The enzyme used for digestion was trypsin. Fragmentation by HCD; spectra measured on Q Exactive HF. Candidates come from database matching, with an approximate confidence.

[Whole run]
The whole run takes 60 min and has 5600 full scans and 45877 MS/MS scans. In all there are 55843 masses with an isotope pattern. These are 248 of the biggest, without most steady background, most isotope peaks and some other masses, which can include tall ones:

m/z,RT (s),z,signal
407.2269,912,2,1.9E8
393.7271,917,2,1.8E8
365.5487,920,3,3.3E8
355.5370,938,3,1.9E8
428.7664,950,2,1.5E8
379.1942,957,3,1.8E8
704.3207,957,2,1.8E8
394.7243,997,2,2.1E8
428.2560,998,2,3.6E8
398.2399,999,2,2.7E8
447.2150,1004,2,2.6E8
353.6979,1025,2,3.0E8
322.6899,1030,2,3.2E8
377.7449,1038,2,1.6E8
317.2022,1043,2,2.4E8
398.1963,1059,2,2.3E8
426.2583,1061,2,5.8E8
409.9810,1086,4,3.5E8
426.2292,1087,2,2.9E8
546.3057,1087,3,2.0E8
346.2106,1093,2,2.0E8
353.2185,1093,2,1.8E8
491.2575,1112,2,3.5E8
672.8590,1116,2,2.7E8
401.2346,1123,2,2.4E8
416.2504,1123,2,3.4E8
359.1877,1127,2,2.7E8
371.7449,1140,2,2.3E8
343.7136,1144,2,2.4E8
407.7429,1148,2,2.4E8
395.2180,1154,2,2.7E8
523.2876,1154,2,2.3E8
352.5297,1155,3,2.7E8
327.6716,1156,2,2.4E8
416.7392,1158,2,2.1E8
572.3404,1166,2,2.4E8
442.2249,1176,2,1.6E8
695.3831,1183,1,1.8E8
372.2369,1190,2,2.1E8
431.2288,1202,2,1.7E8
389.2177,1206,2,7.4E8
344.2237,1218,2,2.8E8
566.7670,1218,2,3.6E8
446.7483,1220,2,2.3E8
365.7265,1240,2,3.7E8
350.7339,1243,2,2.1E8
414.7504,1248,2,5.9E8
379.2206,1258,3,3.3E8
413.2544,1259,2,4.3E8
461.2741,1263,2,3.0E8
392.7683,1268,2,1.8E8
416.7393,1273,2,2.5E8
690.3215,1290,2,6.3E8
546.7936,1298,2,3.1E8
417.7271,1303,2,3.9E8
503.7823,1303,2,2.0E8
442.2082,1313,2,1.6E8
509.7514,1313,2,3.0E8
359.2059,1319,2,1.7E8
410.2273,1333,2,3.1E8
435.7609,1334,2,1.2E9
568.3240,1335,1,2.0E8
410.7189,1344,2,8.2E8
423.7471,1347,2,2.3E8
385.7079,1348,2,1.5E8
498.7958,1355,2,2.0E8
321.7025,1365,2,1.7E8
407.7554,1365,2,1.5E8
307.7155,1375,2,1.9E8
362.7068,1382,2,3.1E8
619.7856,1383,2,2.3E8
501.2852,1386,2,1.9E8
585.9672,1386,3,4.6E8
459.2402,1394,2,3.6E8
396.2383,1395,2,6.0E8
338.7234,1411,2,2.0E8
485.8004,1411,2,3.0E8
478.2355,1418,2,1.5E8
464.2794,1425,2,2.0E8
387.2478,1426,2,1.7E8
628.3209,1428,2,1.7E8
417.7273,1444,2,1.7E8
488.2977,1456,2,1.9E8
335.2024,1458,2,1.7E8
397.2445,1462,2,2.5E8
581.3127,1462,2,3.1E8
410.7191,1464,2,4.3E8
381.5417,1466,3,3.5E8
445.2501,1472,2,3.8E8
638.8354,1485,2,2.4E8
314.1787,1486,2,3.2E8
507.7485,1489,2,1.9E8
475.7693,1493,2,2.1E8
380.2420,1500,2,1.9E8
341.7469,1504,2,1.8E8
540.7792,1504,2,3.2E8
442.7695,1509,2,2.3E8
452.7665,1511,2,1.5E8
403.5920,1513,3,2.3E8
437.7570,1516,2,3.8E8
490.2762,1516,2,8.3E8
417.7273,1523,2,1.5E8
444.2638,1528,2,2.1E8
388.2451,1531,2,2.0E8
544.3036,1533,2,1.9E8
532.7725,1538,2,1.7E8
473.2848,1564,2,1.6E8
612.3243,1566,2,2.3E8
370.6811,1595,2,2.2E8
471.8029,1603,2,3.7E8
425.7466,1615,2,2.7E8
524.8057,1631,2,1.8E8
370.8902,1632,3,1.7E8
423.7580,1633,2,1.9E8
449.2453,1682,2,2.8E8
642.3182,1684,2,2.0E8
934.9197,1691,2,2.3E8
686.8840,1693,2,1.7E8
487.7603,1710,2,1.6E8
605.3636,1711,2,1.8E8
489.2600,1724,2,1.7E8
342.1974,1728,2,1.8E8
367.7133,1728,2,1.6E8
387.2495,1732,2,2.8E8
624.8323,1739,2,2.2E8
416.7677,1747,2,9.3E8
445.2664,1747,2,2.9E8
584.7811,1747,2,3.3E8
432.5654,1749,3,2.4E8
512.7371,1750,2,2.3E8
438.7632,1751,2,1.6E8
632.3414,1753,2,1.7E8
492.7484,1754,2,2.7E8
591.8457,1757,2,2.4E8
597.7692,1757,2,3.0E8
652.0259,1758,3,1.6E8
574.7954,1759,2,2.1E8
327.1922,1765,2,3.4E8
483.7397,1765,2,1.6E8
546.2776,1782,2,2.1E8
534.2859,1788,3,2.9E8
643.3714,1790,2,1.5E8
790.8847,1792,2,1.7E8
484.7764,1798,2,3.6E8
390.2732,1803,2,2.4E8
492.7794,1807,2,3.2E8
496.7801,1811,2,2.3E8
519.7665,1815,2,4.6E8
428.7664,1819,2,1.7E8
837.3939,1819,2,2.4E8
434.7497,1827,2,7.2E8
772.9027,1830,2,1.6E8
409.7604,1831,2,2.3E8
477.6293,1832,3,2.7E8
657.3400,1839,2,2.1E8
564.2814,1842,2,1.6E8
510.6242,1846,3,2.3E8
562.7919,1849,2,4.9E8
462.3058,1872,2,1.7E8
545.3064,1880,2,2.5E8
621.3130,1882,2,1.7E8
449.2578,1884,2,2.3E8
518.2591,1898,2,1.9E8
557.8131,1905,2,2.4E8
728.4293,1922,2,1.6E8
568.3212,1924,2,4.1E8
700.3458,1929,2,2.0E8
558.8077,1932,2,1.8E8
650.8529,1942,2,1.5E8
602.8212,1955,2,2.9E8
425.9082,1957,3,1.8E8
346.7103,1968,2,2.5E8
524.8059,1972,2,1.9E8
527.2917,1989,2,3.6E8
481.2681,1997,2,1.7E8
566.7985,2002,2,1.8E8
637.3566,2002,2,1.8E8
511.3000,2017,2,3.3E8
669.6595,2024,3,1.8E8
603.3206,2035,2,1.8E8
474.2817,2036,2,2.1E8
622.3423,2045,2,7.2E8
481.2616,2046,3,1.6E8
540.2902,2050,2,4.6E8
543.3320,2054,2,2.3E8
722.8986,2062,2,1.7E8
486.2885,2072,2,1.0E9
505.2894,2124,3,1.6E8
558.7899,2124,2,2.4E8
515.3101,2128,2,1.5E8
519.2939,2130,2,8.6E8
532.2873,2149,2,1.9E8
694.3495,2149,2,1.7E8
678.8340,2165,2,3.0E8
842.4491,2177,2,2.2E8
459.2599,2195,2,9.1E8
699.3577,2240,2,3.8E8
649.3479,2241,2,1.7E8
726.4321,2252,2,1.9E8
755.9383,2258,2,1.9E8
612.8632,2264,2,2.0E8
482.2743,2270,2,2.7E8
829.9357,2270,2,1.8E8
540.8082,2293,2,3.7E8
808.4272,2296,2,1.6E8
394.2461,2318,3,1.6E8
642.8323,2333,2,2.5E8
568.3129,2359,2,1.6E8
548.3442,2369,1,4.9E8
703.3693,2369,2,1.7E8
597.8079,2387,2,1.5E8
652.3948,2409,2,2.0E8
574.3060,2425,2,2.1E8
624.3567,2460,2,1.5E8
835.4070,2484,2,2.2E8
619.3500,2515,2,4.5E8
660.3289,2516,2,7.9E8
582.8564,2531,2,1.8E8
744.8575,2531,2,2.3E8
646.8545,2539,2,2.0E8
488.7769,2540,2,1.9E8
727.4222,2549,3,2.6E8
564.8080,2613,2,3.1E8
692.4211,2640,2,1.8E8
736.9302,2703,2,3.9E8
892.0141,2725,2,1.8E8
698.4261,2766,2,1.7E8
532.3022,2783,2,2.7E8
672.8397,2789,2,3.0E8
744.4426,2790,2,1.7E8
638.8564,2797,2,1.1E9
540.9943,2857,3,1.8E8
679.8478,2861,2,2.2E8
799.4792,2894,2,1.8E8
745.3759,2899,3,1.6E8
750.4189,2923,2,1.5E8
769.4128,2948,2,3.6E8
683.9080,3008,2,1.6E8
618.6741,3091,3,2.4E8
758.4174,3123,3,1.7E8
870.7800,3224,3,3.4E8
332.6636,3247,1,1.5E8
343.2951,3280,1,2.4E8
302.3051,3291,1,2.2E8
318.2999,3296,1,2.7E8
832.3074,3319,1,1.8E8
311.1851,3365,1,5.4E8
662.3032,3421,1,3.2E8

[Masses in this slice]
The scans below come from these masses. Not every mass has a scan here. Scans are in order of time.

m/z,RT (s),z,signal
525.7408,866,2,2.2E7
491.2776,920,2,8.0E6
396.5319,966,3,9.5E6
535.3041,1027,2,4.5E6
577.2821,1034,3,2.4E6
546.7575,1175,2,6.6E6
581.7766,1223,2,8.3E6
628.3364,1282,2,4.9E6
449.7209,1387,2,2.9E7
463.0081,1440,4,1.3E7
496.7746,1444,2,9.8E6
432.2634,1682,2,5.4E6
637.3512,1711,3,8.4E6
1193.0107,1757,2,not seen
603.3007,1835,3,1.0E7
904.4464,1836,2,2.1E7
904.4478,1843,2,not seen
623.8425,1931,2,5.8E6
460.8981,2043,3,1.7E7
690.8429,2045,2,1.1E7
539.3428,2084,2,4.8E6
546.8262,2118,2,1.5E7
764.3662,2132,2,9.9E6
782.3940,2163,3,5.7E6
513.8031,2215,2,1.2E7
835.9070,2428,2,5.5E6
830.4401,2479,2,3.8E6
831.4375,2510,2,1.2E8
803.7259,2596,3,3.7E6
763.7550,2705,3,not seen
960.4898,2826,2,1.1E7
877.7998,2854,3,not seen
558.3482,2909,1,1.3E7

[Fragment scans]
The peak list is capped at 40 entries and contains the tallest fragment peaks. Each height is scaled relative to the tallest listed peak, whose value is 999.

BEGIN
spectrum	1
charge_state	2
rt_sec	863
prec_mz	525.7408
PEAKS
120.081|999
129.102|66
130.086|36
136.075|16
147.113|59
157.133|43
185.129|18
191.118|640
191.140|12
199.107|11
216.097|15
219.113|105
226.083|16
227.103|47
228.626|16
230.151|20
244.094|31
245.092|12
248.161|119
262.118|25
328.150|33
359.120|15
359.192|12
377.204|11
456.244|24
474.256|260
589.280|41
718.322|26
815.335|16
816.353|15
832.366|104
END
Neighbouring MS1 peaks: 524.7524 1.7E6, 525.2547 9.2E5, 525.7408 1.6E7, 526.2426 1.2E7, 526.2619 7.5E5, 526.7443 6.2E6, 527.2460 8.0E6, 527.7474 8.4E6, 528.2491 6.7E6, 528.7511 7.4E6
Peaks accounted for: 147.113 = y_1 +K | 248.161 = y_2 +T | 377.204 = y_3 +E | 474.256 = y_4 +P | 589.280 = y_5 +D | 718.322 = y_6 +E | 832.366 = y_7 +N | 219.113 = b_2 +AF | 129.102 = y_1-H2O | 130.086 = y_1-NH3 | 230.151 = y_2-H2O | 359.192 = y_3-H2O | 456.244 = y_4-H2O | 228.626 = y_4-H2O^2+ | 815.335 = y_7-NH3 | 191.118 = a_2 | 199.107 = internal PE-CO | 216.097 = internal NE-CO | 226.083 = internal NE-H2O | 227.103 = internal PE | 244.094 = internal NE | 262.118 = internal FN | 328.150 = internal PET | 359.120 = internal NED | 120.081 = imm F
Ranking:
1) AFNEDPETK (confidence 99%)

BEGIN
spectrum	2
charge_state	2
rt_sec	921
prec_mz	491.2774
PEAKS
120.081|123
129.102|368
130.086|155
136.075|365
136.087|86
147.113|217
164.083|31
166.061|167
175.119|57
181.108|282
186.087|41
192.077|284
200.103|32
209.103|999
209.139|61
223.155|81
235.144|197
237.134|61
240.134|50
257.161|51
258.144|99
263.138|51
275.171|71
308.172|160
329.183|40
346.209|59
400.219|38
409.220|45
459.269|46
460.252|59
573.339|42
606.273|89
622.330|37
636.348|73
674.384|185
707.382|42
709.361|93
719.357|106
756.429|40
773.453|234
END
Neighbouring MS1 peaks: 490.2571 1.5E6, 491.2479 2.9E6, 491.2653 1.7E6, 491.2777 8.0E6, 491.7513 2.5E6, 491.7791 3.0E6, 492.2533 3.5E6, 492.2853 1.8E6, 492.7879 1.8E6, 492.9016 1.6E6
Peaks accounted for: 147.113 = y_1 +K | 275.171 = y_2 +Q | 346.209 = y_3 +A | 460.252 = y_4 +N | 573.339 = y_5 +L | 674.384 = y_6 +T | 773.453 = y_7 +V | 209.103 = b_2 +AH | 308.172 = b_3 +V | 409.220 = b_4 +T | 636.348 = b_6 +LN | 707.382 = b_7 +A | 129.102 = y_1-H2O | 130.086 = y_1-NH3 | 257.161 = y_2-H2O | 258.144 = y_2-NH3 | 329.183 = y_3-NH3 | 756.429 = y_7-NH3 | 181.108 = a_2 | 186.087 = internal NA | 200.103 = internal AQ | 209.139 = internal HV-CO | 237.134 = internal HV | 400.219 = internal TLNA
Ranking:
1) AHVTLNAQK (confidence 99%)

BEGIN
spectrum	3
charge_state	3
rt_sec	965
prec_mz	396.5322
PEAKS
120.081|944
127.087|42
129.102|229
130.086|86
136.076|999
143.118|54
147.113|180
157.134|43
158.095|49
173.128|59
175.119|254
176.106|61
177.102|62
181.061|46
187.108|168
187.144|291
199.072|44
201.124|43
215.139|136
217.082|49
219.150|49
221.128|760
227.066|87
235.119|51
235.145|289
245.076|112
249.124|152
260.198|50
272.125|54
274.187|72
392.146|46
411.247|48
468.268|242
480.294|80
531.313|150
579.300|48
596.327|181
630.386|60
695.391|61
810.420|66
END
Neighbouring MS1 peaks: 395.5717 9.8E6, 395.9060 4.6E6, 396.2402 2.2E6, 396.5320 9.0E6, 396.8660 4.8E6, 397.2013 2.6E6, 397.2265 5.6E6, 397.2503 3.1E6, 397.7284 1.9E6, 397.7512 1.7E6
Peaks accounted for: 175.119 = y_1 +R | 274.187 = y_2 +V | 411.247 = y_3 +H | 468.268 = y_4 +G | 596.327 = y_5 +Q | 695.391 = y_6 +V | 810.420 = y_7 +D | 249.124 = b_2 +TF | 158.095 = y_1-NH3 | 579.300 = y_5-NH3 | 221.128 = a_2 | 217.082 = internal ED-CO | 227.066 = internal ED-H2O | 245.076 = internal ED | 392.146 = internal FED | 120.081 = imm F
Ranking:
1) TFEDVQGHVR (confidence 99%)

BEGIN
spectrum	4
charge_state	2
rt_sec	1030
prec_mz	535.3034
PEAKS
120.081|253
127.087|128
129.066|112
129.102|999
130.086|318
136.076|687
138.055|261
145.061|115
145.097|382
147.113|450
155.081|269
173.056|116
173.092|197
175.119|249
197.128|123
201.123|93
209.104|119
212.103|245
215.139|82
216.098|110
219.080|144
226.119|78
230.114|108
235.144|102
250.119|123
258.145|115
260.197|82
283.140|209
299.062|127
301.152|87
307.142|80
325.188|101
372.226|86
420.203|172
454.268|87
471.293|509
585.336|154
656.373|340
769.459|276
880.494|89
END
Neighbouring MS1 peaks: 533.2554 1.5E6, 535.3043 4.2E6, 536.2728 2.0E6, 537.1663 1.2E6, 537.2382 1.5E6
Peaks accounted for: 147.113 = y_1 +K | 260.197 = y_2 +L | 471.293 = y_4 +PN | 585.336 = y_5 +N | 656.373 = y_6 +A | 769.459 = y_7 +L | 173.092 = b_2 +AT | 301.152 = b_3 +Q | 129.102 = y_1-H2O | 130.086 = y_1-NH3 | 454.268 = y_4-NH3 | 880.494 = y_8-NH3 | 155.081 = b_2-H2O | 283.140 = b_3-H2O | 145.097 = a_2 | 212.103 = internal NP | 230.114 = internal TQ | 325.188 = internal PNL
Ranking:
1) ATQLANPNLK (confidence 99%)

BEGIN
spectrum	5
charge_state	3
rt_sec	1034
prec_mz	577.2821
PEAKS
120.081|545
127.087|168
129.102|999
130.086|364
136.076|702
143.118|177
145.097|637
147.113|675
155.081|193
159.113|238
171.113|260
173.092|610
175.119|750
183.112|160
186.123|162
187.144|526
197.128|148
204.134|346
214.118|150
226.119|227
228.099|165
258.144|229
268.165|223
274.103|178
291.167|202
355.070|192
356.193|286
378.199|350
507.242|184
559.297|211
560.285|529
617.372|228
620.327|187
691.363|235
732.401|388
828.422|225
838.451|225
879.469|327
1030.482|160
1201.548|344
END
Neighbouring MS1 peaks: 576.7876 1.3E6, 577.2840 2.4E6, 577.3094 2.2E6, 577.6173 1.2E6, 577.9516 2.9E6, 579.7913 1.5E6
Peaks accounted for: -
Ranking: no confident match

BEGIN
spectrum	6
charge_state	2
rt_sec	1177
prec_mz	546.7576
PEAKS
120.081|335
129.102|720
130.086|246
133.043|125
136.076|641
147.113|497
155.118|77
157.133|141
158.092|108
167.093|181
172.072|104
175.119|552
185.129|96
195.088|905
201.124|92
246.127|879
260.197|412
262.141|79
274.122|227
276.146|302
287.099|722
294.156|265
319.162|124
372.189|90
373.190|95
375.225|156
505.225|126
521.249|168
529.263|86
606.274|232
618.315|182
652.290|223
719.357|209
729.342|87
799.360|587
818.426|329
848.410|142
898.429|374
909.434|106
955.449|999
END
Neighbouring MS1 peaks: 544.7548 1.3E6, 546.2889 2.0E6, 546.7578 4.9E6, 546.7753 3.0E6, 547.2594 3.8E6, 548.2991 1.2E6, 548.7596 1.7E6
Peaks accounted for: 175.119 = y_1 +R | 521.249 = y_5 | 652.290 = y_6 +M | 799.360 = y_7 +F | 898.429 = y_8 +V | 955.449 = y_9 +G | 195.088 = b_2 +HG | 294.156 = b_3 +V | 158.092 = y_1-NH3 | 276.146 = b_3-H2O | 167.093 = a_2 | 120.081 = imm F
Ranking:
1) HGVFMGSAMR (confidence 99%)

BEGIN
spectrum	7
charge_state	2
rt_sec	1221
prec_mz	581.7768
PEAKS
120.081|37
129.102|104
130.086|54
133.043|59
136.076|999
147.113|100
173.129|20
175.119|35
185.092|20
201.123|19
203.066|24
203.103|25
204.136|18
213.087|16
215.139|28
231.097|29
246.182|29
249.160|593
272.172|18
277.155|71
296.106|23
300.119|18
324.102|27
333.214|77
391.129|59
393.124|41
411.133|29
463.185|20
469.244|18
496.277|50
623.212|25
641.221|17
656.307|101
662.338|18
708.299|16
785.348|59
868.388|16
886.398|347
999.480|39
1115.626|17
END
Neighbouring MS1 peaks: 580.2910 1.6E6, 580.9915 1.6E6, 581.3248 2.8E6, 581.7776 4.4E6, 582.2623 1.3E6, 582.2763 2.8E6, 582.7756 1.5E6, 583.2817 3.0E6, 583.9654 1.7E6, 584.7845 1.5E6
Peaks accounted for: 147.113 = y_1 +K | 246.182 = y_2 +V | 333.214 = y_3 +S | 496.277 = y_4 +Y | 656.307 = y_5 +C(cam) | 785.348 = y_6 +E | 886.398 = y_7 +T | 999.480 = y_8 +I | 277.155 = b_2 +YI | 129.102 = y_1-H2O | 130.086 = y_1-NH3 | 868.388 = y_7-H2O | 249.160 = a_2 | 203.103 = internal TE-CO | 213.087 = internal TE-H2O | 215.139 = internal IT | 231.097 = internal TE | 296.106 = internal C(cam)Y-CO | 324.102 = internal C(cam)Y | 391.129 = internal TEC(cam) | 393.124 = internal C(cam)YS-H2O | 411.133 = internal C(cam)YS | 133.043 = imm C(cam) | 136.076 = imm Y
Ranking:
1) YITEC(cam)YSVK (confidence 99%)

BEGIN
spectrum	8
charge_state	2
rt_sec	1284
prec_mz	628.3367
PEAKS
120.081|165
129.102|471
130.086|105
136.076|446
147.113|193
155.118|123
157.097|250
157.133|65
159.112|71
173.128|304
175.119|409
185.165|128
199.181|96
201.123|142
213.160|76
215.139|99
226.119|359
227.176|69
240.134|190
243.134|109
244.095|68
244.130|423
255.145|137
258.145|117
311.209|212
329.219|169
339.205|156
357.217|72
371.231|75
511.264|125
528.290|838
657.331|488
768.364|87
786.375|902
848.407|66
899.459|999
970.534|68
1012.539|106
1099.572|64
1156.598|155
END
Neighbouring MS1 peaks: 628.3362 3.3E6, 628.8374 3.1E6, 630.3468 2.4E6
Peaks accounted for: 175.119 = y_1 +R | 528.290 = y_4 +PQQ | 657.331 = y_5 +E | 786.375 = y_6 +E | 899.459 = y_7 +L | 1012.539 = y_8 +I | 1099.572 = y_9 +S | 1156.598 = y_10 +G | 157.097 = b_2 +VG | 244.130 = b_3 +S | 357.217 = b_4 +I | 511.264 = y_4-NH3 | 768.364 = y_6-H2O | 226.119 = b_3-H2O | 339.205 = b_4-H2O | 129.102 = a_2 | 329.219 = a_4 | 173.128 = internal SI-CO | 199.181 = internal IL-CO | 201.123 = internal SI | 215.139 = internal LE-CO | 227.176 = internal IL | 240.134 = internal GSI-H2O | 243.134 = internal LE | 258.145 = internal GSI | 371.231 = internal GSIL
Ranking:
1) VGSILEEPQQR (confidence 99%)

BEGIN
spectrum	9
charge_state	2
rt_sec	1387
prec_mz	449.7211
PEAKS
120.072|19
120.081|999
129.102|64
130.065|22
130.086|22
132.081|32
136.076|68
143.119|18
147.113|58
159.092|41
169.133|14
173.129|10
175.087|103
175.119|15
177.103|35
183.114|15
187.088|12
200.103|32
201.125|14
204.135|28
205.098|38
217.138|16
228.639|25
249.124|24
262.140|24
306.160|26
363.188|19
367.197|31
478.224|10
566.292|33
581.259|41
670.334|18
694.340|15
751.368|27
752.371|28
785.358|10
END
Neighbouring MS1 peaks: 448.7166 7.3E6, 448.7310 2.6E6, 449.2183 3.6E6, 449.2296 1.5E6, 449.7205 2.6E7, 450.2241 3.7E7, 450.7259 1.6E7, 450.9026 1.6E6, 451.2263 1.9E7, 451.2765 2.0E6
Peaks accounted for: 147.113 = y_1 +K | 262.140 = y_2 +D | 363.188 = y_3 +T | 581.259 = y_5 +MS | 694.340 = y_6 +I | 751.368 = y_7 +G | 205.098 = b_2 +FG | 129.102 = y_1-H2O | 130.086 = y_1-NH3 | 187.088 = b_2-H2O | 177.103 = a_2 | 120.081 = imm F
Ranking:
1) FGIMSTDK (confidence 99%)

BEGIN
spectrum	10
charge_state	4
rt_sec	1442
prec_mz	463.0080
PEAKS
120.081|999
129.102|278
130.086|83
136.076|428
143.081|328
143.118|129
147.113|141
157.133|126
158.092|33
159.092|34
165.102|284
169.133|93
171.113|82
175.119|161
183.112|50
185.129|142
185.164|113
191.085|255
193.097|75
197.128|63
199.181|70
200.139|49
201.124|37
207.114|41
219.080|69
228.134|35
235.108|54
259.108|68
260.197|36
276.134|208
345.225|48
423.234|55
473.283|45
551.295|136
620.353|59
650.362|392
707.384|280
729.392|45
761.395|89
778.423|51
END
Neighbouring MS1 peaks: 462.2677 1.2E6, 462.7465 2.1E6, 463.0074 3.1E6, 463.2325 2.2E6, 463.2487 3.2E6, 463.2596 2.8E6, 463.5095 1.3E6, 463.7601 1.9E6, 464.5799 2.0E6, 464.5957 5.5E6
Peaks accounted for: 147.113 = y_1 +K | 260.197 = y_2 +L | 185.129 = b_2 +IA | 129.102 = y_1-H2O | 130.086 = y_1-NH3 | 729.392 = b_15-H2O^2+ | 157.133 = a_2 | 136.076 = imm Y
Ranking:
1) IAVIGYGSQGHAHALNLK (confidence 60%)

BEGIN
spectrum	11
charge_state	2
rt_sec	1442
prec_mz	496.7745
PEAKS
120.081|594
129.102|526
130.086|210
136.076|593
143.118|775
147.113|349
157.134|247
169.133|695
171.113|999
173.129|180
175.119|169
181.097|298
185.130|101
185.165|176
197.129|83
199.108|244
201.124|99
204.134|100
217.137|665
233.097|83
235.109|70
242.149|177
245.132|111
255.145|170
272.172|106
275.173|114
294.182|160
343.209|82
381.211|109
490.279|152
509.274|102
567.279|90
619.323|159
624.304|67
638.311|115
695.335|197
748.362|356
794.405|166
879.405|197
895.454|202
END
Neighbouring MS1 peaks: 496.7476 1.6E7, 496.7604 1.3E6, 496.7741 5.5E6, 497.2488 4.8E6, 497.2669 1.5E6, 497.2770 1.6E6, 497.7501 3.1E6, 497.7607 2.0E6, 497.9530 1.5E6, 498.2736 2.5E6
Peaks accounted for: 147.113 = y_1 +K | 204.134 = y_2 +G | 275.173 = y_3 +A | 567.279 = y_5 +YE | 638.311 = y_6 +A | 171.113 = b_2 +GL | 242.149 = b_3 +A | 129.102 = y_1-H2O | 130.086 = y_1-NH3 | 143.118 = a_2 | 136.076 = imm Y
Ranking:
1) GLALAYEAGK (confidence 99%)

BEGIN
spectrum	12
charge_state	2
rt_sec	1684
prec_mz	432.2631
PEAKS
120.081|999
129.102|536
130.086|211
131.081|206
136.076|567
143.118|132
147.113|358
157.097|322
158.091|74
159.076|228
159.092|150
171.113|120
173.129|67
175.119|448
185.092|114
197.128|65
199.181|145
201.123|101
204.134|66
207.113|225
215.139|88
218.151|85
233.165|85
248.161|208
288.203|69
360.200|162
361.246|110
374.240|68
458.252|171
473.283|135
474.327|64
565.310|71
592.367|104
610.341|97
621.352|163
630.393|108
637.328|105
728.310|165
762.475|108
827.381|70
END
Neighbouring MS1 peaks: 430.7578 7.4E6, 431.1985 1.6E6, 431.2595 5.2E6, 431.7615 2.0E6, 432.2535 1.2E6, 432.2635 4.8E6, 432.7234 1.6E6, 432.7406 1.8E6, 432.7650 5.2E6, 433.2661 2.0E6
Peaks accounted for: 175.119 = y_1 +R | 288.203 = y_2 +I | 158.091 = y_1-NH3 | 120.081 = imm F
Ranking:
1) KGRSFIR (confidence 25%)
2) KSGRFLR (confidence 10%)

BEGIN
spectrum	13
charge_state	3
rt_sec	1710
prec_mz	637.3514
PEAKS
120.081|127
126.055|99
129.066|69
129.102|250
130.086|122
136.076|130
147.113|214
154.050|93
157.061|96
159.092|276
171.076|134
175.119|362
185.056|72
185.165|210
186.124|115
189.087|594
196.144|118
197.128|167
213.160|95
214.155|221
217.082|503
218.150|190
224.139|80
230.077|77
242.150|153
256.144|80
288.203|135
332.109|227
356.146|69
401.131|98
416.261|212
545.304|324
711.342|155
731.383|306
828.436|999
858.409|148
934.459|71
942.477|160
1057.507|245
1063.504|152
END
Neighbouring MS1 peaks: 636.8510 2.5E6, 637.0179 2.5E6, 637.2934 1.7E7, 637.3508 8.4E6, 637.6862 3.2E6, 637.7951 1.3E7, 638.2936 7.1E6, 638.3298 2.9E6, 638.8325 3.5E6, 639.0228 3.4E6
Peaks accounted for: 147.113 = y_1 +K | 218.150 = y_2 +A | 242.150 = b_2 +QL | 129.102 = y_1-H2O | 130.086 = y_1-NH3 | 224.139 = b_2-H2O | 214.155 = a_2
Ranking:
1) QLLQSLGREPTPEEIAK isolated at M+1 (confidence 60%)

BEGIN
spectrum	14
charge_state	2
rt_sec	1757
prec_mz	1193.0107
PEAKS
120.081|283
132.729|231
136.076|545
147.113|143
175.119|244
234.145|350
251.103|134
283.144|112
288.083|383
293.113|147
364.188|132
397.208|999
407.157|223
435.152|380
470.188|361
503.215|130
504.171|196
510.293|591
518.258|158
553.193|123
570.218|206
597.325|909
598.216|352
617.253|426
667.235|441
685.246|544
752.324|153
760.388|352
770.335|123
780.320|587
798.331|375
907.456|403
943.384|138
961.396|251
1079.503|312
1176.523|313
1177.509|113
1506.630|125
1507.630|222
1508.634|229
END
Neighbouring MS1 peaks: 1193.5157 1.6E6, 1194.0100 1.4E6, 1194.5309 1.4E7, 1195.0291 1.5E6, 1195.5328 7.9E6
Peaks accounted for: -
Ranking: none found

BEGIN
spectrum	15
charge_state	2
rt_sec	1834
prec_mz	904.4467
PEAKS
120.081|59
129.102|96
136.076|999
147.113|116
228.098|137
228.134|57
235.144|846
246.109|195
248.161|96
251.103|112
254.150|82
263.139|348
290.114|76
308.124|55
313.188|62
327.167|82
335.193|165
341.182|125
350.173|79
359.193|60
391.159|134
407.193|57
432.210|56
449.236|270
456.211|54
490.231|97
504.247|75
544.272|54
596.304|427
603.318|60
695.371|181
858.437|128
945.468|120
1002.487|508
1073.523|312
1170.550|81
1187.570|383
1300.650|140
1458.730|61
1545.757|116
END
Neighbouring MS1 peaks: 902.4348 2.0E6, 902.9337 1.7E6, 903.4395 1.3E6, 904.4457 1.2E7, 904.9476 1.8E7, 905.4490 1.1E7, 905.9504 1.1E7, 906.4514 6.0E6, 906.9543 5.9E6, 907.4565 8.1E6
Peaks accounted for: 147.113 = y_1 +K | 248.161 = y_2 +T | 335.193 = y_3 +S | 449.236 = y_4 +N | 596.304 = y_5 +F | 695.371 = y_6 +V | 858.437 = y_7 +Y | 945.468 = y_8 +S | 1002.487 = y_9 +G | 1073.523 = y_10 +A | 1187.570 = y_11 +N | 1300.650 = y_12 +L | 1458.730 = y_14 +GT | 1545.757 = y_15 +S | 263.139 = b_2 +VY | 350.173 = b_3 +S | 407.193 = b_4 +G | 129.102 = y_1-H2O | 432.210 = y_4-NH3 | 1170.550 = y_11-NH3 | 490.231 = b_5-H2O | 603.318 = b_6-H2O | 235.144 = a_2 | 228.098 = internal SGT-H2O | 228.134 = internal LN | 246.109 = internal SGT | 251.103 = internal YS | 290.114 = internal YSG-H2O | 308.124 = internal YSG | 359.193 = internal SGTL | 120.081 = imm F | 136.076 = imm Y
Ranking:
1) VYSGTLNAGSYVFNSTK (confidence 99%)

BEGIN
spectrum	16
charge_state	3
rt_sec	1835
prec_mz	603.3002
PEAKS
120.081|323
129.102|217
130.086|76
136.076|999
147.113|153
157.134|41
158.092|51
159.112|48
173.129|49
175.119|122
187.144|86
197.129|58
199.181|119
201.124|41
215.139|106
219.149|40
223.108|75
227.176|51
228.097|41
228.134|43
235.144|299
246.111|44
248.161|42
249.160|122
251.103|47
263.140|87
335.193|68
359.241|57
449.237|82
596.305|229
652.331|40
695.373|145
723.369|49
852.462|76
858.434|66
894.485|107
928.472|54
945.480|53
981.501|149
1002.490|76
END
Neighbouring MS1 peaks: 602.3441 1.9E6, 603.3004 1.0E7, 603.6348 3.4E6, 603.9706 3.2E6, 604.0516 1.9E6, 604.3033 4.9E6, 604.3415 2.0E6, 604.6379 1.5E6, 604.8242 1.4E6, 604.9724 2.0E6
The same neutral mass as scan 15, at another charge and at about the same time. Shared peaks include that scan's y_1, y_2, y_3, y_4, y_5, y_6, y_7 and y_9.
Peaks accounted for: 147.113 = y_1 +K | 248.161 = y_2 +T | 335.193 = y_3 +S | 449.237 = y_4 +N | 596.305 = y_5 +F | 695.373 = y_6 +V | 858.434 = y_7 +Y | 1002.490 = y_9 +GS | 263.140 = b_2 +VY | 129.102 = y_1-H2O | 130.086 = y_1-NH3 | 235.144 = a_2 | 187.144 = internal TL-CO | 197.129 = internal TL-H2O | 215.139 = internal TL | 223.108 = internal YS-CO | 228.097 = internal SGT-H2O | 228.134 = internal LN | 246.111 = internal SGT | 251.103 = internal YS | 120.081 = imm F | 136.076 = imm Y
Ranking:
1) VYSGTLNAGSYVFNSTK (confidence 99%)

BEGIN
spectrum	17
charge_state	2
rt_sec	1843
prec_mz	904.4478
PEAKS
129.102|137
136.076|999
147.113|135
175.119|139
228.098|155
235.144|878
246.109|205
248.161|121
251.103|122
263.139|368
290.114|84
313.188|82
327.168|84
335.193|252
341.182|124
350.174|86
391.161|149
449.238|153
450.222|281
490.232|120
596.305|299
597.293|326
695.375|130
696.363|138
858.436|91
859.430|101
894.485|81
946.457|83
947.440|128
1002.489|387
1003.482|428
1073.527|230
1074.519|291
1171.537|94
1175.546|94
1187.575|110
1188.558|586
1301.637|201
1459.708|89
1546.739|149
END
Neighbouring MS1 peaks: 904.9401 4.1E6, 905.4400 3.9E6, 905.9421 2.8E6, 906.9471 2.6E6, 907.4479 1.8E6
Same precursor as scan 15 and at about the same time. The peaks in common include scan 15's y_3, y_4, y_5, y_6, y_7, y_9, y_10 and y_11.
Peaks accounted for: 147.113 = y_1 +K | 248.161 = y_2 +T | 335.193 = y_3 +S | 449.238 = y_4 +N | 596.305 = y_5 +F | 695.375 = y_6 +V | 858.436 = y_7 +Y | 1002.489 = y_9 +GS | 1073.527 = y_10 +A | 1187.575 = y_11 +N | 263.139 = b_2 +VY | 350.174 = b_3 +S | 129.102 = y_1-H2O | 490.232 = b_5-H2O | 235.144 = a_2 | 228.098 = internal SGT-H2O | 246.109 = internal SGT | 251.103 = internal YS | 136.076 = imm Y
Ranking:
1) VYSGTLNAGSYVFNSTK (confidence 99%)

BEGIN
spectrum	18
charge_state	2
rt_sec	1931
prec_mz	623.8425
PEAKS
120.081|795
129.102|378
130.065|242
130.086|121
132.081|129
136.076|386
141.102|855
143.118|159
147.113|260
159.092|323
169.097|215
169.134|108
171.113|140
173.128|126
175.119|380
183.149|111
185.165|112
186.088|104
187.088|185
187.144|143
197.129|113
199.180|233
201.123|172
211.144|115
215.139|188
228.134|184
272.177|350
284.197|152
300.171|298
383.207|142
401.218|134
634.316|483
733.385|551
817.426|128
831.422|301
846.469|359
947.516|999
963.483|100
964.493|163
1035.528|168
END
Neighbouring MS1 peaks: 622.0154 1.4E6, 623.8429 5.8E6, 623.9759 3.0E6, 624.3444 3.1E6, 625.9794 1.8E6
Peaks accounted for: 175.119 = y_1 +R | 634.316 = y_5 | 733.385 = y_6 +V | 846.469 = y_7 +L | 947.516 = y_8 +T | 300.171 = b_2 +LW | 401.218 = b_3 +T | 383.207 = b_3-H2O | 272.177 = a_2 | 159.092 = imm W
Ranking:
1) LWTLVTEQTR (confidence 99%)

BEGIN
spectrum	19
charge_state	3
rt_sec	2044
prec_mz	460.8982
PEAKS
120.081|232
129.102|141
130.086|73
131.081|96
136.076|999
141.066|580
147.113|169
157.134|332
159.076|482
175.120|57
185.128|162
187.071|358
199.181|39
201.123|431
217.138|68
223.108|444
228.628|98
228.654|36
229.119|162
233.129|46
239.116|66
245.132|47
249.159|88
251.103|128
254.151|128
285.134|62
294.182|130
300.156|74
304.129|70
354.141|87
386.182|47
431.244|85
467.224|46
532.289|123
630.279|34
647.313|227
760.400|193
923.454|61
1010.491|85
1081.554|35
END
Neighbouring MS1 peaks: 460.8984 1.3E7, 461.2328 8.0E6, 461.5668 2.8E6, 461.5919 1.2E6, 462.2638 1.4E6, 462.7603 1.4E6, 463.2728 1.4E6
Peaks accounted for: 147.113 = y_1 +K | 294.182 = y_2 +F | 431.244 = y_3 +H | 532.289 = y_4 +T | 647.313 = y_5 +D | 760.400 = y_6 +I | 923.454 = y_7 +Y | 1010.491 = y_8 +S | 187.071 = b_2 +AD | 300.156 = b_3 +L | 129.102 = y_1-H2O | 130.086 = y_1-NH3 | 630.279 = y_5-NH3 | 159.076 = a_2 | 157.134 = internal LA-CO | 185.128 = internal LA | 201.123 = internal DL-CO | 223.108 = internal SY-CO | 229.119 = internal DL | 239.116 = internal TH | 251.103 = internal SY | 285.134 = internal HF | 354.141 = internal DTH | 386.182 = internal THF | 467.224 = internal IDTH | 120.081 = imm F | 136.076 = imm Y
Ranking:
1) ADLASYIDTHFK (confidence 99%)

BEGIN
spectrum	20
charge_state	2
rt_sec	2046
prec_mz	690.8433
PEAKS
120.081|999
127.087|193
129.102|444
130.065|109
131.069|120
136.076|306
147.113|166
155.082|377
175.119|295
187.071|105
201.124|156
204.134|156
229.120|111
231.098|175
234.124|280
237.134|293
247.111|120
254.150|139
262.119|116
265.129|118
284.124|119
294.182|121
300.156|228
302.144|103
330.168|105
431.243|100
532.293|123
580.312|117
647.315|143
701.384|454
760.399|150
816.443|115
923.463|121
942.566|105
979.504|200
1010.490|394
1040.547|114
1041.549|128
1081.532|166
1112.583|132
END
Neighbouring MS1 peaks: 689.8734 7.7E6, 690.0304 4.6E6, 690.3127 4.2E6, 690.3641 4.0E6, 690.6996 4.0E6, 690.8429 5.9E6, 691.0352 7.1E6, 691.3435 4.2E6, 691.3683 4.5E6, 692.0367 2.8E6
Same neutral mass as scan 19, at another charge and at about the same time. Recurring here: that scan's y_1, y_2, y_3, y_4, y_5, y_6, y_7 and y_8.
Peaks accounted for: 147.113 = y_1 +K | 294.182 = y_2 +F | 431.243 = y_3 +H | 532.293 = y_4 +T | 647.315 = y_5 +D | 760.399 = y_6 +I | 923.463 = y_7 +Y | 1010.490 = y_8 +S | 1081.532 = y_9 +A | 187.071 = b_2 +AD | 300.156 = b_3 +L | 129.102 = y_1-H2O | 330.168 = internal IDT | 120.081 = imm F | 136.076 = imm Y
Ranking:
1) ADLASYIDTHFK (confidence 99%)

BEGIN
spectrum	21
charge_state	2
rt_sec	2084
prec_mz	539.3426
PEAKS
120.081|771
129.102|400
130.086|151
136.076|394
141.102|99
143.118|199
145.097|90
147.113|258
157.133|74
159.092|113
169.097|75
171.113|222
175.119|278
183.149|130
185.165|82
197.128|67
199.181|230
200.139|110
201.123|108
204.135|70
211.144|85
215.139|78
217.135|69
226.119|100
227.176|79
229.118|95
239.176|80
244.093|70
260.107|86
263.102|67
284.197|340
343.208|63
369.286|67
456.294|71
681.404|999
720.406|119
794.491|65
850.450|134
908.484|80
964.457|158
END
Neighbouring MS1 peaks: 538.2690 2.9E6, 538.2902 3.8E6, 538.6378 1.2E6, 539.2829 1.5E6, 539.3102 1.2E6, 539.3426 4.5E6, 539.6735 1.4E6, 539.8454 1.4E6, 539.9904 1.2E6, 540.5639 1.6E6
Peaks accounted for: 175.119 = y_1 +R | 343.208 = y_3 +AP | 456.294 = y_4 +I | 681.404 = y_6 +PQ | 794.491 = y_7 +I | 171.113 = b_2 +LG | 284.197 = b_3 +L | 143.118 = a_2
Ranking:
1) LGLIPQIAPR (confidence 99%)

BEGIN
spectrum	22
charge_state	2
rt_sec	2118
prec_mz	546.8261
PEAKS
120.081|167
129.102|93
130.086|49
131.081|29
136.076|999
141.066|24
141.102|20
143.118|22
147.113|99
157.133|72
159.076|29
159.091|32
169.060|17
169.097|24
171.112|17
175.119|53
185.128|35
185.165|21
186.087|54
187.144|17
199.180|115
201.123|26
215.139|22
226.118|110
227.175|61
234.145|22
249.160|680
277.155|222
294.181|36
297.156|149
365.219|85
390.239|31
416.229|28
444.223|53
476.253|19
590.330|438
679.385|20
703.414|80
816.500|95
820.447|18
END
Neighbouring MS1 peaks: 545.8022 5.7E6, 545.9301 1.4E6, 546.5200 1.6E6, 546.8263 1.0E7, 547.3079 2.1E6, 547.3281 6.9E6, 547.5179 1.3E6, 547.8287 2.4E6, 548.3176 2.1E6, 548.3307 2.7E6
Peaks accounted for: 147.113 = y_1 +K | 294.181 = y_2 +F | 365.219 = y_3 +A | 590.330 = y_5 +PQ | 703.414 = y_6 +I | 816.500 = y_7 +I | 277.155 = b_2 +YI | 390.239 = b_3 +I | 129.102 = y_1-H2O | 130.086 = y_1-NH3 | 476.253 = y_4-NH3 | 249.160 = a_2 | 199.180 = internal II-CO | 226.118 = internal PQ | 227.175 = internal II | 297.156 = internal PQA | 444.223 = internal PQAF | 120.081 = imm F | 136.076 = imm Y
Ranking:
1) YIIIPQAFK (confidence 99%)

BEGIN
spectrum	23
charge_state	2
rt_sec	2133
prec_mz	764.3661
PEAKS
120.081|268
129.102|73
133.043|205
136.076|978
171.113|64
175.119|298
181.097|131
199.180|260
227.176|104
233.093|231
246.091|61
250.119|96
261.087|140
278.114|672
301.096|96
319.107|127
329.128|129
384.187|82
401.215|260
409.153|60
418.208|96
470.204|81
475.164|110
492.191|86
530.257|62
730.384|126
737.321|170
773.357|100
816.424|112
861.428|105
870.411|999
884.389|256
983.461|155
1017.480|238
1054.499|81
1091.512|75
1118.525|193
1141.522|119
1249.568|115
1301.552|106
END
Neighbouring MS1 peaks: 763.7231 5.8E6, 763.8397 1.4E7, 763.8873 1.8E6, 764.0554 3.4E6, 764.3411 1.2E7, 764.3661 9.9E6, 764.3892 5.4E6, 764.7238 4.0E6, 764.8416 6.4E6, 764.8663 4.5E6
Peaks accounted for: 175.119 = y_1 +R | 418.208 = y_4 +EGG | 737.321 = y_7 +GFD | 884.389 = y_8 +F | 983.461 = y_9 +V | 1054.499 = y_10 +A | 1141.522 = y_11 +S | 1301.552 = y_12 +C(cam) | 227.176 = b_2 +LI | 199.180 = a_2 | 301.096 = internal C(cam)SA-H2O | 319.107 = internal C(cam)SA | 120.081 = imm F | 133.043 = imm C(cam)
Ranking:
1) LIC(cam)SAVFGFDEGGR (confidence 99%)

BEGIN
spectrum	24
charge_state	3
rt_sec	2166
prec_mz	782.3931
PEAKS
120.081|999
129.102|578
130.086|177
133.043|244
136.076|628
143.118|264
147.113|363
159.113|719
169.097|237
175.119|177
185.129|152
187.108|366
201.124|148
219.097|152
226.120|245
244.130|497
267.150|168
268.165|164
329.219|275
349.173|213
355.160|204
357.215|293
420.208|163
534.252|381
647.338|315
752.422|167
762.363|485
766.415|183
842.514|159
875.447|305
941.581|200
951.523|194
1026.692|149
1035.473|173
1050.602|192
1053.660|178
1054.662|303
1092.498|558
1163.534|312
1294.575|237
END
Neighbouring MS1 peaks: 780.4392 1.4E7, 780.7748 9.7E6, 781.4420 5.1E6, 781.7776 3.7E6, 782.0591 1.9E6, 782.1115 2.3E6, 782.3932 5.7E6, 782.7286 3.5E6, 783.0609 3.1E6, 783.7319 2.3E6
Peaks accounted for: 147.113 = y_1 +K | 349.173 = y_3 +SD | 420.208 = y_4 +A | 534.252 = y_5 +N | 647.338 = y_6 +I | 762.363 = y_7 +D | 875.447 = y_8 +L | 1035.473 = y_9 +C(cam) | 1092.498 = y_10 +G | 1163.534 = y_11 +A | 1294.575 = y_12 +M | 187.108 = b_2 +SV | 244.130 = b_3 +G | 357.215 = b_4 +I | 951.523 = b_10 | 1050.602 = b_11 +V | 129.102 = y_1-H2O | 130.086 = y_1-NH3 | 169.097 = b_2-H2O | 226.120 = b_3-H2O | 766.415 = b_8-NH3 | 159.113 = a_2 | 329.219 = a_4 | 185.129 = internal IA | 268.165 = internal PAV | 133.043 = imm C(cam)
Ranking:
1) SVGIIANQPAVMAGC(cam)LDINASDK isolated at M+1 (confidence 99%)

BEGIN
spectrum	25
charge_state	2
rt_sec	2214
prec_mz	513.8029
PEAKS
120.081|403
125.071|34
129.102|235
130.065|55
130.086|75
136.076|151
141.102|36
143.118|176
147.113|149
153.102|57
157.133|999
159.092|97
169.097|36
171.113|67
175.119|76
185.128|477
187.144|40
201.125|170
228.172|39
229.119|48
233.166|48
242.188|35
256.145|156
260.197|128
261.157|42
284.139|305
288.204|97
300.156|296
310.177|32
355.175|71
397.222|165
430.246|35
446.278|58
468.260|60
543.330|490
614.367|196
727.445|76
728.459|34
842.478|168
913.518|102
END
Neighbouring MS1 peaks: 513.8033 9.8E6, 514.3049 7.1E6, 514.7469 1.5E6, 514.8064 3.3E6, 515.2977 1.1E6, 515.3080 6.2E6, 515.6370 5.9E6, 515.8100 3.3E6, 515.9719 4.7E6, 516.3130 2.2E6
Peaks accounted for: 147.113 = y_1 +K | 260.197 = y_2 +L | 446.278 = y_3 +W | 543.330 = y_4 +P | 614.367 = y_5 +A | 727.445 = y_6 +I | 842.478 = y_7 +D | 913.518 = y_8 +A | 185.128 = b_2 +LA | 300.156 = b_3 +D | 129.102 = y_1-H2O | 130.086 = y_1-NH3 | 242.188 = y_2-H2O | 157.133 = a_2 | 141.102 = internal AP-CO | 169.097 = internal AP | 201.125 = internal DI-CO | 229.119 = internal DI | 256.145 = internal PW-CO | 284.139 = internal PW | 355.175 = internal APW | 397.222 = internal PWL | 468.260 = internal IAPW | 159.092 = imm W
Ranking:
1) LADIAPWLK (confidence 99%)

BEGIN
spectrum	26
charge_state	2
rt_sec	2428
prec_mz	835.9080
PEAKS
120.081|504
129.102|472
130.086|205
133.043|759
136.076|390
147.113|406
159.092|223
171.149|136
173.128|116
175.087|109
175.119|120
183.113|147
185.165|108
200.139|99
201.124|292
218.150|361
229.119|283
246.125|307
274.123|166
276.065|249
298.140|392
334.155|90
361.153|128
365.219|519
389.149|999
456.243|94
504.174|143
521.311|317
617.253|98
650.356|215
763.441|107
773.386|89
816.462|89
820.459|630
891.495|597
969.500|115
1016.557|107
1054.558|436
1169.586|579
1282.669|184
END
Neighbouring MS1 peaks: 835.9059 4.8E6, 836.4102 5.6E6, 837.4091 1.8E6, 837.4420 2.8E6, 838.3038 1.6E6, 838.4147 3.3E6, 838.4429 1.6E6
Peaks accounted for: 147.113 = y_1 +K | 218.150 = y_2 +A | 334.155 = b_2 +FW | 129.102 = y_1-H2O | 130.086 = y_1-NH3 | 200.139 = y_2-H2O | 201.124 = y_2-NH3 | 120.081 = imm F | 159.092 = imm W
Ranking:
1) FWNAHNNVLEEVAK (confidence 45%)

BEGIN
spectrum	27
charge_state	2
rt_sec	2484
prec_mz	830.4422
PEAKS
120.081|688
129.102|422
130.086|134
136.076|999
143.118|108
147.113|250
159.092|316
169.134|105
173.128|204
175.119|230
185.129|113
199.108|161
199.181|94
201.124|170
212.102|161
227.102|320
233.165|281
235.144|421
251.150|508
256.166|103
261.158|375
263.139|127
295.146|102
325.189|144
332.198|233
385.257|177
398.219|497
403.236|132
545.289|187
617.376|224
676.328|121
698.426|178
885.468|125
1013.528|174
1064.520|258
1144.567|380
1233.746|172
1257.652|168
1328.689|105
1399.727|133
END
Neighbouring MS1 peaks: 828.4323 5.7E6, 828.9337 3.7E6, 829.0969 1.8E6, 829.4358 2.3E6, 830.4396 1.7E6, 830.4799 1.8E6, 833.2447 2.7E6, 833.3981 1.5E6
Peaks accounted for: 175.119 = y_1 +R | 385.257 = y_3 +PI | 885.468 = y_7 | 1013.528 = y_8 +Q | 1144.567 = y_9 +M | 1257.652 = y_10 +I | 1328.689 = y_11 +A | 1399.727 = y_12 +A | 261.158 = b_2 +FL | 332.198 = b_3 +A | 403.236 = b_4 +A | 233.165 = a_2 | 256.166 = internal LAA | 120.081 = imm F
Ranking:
1) FLAAIMQEELEPIR (confidence 99%)

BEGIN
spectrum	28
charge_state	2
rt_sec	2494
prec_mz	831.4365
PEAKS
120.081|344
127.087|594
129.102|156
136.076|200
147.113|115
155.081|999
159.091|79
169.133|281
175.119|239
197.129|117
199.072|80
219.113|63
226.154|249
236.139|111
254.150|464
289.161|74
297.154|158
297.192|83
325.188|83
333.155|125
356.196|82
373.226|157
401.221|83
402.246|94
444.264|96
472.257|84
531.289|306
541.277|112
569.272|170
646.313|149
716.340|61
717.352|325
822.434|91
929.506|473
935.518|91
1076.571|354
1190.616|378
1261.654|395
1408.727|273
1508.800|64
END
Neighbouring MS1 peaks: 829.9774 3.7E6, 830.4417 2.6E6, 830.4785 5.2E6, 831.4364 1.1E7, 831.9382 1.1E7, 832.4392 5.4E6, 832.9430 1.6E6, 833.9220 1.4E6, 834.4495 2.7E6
Peaks accounted for: 175.119 = y_1 +R | 289.161 = y_2 +N | 402.246 = y_3 +I | 531.289 = y_4 +E | 646.313 = y_5 +D | 717.352 = y_6 +A | 929.506 = y_8 +VL | 1076.571 = y_9 +F | 1190.616 = y_10 +N | 1261.654 = y_11 +A | 1408.727 = y_12 +F | 155.081 = b_2 +GP | 254.150 = b_3 +V | 401.221 = b_4 +F | 472.257 = b_5 +A | 236.139 = b_3-H2O | 569.272 = b_6-NH3 | 716.340 = b_7-NH3 | 127.087 = a_2 | 226.154 = a_3 | 373.226 = a_4 | 822.434 = p-H2O^2+ | 169.133 = internal PV-CO | 197.129 = internal PV | 219.113 = internal FA | 333.155 = internal FAN | 120.081 = imm F
Ranking:
1) GPVFANFVLADEINR (confidence 99%)

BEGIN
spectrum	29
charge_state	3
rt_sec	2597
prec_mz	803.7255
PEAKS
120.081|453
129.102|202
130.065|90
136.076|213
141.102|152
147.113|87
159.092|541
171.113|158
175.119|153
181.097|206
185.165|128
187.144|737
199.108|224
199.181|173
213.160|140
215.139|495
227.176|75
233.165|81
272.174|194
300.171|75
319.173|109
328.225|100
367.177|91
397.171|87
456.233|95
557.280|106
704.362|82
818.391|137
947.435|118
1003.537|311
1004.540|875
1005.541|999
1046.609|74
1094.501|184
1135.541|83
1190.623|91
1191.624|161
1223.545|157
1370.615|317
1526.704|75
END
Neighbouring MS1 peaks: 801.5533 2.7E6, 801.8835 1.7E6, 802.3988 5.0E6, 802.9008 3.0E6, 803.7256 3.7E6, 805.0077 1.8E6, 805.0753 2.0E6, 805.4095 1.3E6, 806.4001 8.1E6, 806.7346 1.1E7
Peaks accounted for: 175.119 = y_1 +R | 319.173 = y_3 +GS | 456.233 = y_4 +H | 557.280 = y_5 +T | 818.391 = y_7 +NF | 947.435 = y_8 +E | 1094.501 = y_9 +F | 1223.545 = y_10 +E | 1370.615 = y_11 +F | 1526.704 = y_13 +GV | 215.139 = b_2 +TI | 328.225 = b_3 +L | 187.144 = a_2 | 171.113 = internal PT-CO | 181.097 = internal PT-H2O | 199.108 = internal PT | 199.181 = internal IL-CO | 227.176 = internal IL | 272.174 = internal LW-CO | 300.171 = internal LW | 120.081 = imm F | 159.092 = imm W
Ranking:
1) TILWNGPTGVFEFENFTHGSR (confidence 99%)

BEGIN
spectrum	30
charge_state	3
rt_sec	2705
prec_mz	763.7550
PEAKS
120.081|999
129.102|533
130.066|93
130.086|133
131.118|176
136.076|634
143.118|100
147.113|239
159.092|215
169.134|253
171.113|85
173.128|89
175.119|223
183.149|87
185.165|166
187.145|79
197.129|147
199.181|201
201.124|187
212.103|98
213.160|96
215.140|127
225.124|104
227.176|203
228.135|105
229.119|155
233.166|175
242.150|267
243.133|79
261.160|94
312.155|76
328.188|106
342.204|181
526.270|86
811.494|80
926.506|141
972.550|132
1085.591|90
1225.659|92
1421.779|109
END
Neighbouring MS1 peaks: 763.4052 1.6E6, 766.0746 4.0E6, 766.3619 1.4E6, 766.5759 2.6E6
Peaks accounted for: 175.119 = y_1 +R | 526.270 = y_4 +HVD | 926.506 = y_8 | 1225.659 = y_11 +DAL | 1421.779 = y_13 +PV | 229.119 = b_2 +LD | 342.204 = b_3 +I | 201.124 = a_2
Ranking:
1) LDILLNGEPVDALSTIVHVDR (confidence 90%)

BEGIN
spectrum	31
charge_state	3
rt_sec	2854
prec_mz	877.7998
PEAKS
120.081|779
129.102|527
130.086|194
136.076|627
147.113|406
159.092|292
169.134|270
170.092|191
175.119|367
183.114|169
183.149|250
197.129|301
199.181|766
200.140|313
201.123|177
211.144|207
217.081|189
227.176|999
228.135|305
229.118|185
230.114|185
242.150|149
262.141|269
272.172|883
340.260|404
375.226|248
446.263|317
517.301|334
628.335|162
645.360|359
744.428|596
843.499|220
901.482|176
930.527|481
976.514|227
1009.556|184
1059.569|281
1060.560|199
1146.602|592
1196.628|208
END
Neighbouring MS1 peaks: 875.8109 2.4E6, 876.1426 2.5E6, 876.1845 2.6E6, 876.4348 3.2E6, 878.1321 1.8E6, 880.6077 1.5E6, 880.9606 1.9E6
Peaks accounted for: 147.113 = y_1 +K | 262.141 = y_2 +D | 375.226 = y_3 +L | 446.263 = y_4 +A | 517.301 = y_5 +A | 645.360 = y_6 +Q | 744.428 = y_7 +V | 843.499 = y_8 +V | 930.527 = y_9 +S | 1059.569 = y_10 +E | 1146.602 = y_11 +S | 227.176 = b_2 +IL | 340.260 = b_3 +L | 129.102 = y_1-H2O | 130.086 = y_1-NH3 | 628.335 = y_6-NH3 | 1009.556 = b_10-H2O | 199.181 = a_2 | 200.140 = internal VQ-CO | 201.123 = internal LD-CO | 217.081 = internal DT | 228.135 = internal VQ | 229.118 = internal LD | 230.114 = internal TQ
Ranking:
1) ILLLDEATSALDTQSESVVQAALDK isolated at M+1 (confidence 98%)

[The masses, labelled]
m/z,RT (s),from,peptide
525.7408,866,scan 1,AFNEDPETK
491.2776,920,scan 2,AHVTLNAQK
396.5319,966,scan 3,TFEDVQGHVR
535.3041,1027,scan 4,ATQLANPNLK
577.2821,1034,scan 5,no label
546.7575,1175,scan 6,HGVFMGSAMR
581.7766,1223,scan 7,YITEC(cam)YSVK
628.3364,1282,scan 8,VGSILEEPQQR
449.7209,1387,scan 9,FGIMSTDK
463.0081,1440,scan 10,IAVIGYGSQGHAHALNLK (uncertain)
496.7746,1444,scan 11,GLALAYEAGK
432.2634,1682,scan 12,KGRSFIR (only a guess)
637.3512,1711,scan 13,QLLQSLGREPTPEEIAK isolated at M+1 (uncertain)
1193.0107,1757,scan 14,no label
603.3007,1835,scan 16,VYSGTLNAGSYVFNSTK
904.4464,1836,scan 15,VYSGTLNAGSYVFNSTK
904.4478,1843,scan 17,VYSGTLNAGSYVFNSTK
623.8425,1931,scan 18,LWTLVTEQTR
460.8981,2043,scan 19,ADLASYIDTHFK
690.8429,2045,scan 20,ADLASYIDTHFK
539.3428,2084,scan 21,LGLIPQIAPR
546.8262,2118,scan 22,YIIIPQAFK
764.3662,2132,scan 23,LIC(cam)SAVFGFDEGGR
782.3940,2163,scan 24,SVGIIANQPAVMAGC(cam)LDINASDK isolated at M+1
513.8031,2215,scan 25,LADIAPWLK
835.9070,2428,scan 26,FWNAHNNVLEEVAK (only a guess)
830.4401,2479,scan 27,FLAAIMQEELEPIR
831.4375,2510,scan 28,GPVFANFVLADEINR
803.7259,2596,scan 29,TILWNGPTGVFEFENFTHGSR
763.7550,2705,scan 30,LDILLNGEPVDALSTIVHVDR
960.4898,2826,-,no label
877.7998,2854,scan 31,ILLLDEATSALDTQSESVVQAALDK isolated at M+1
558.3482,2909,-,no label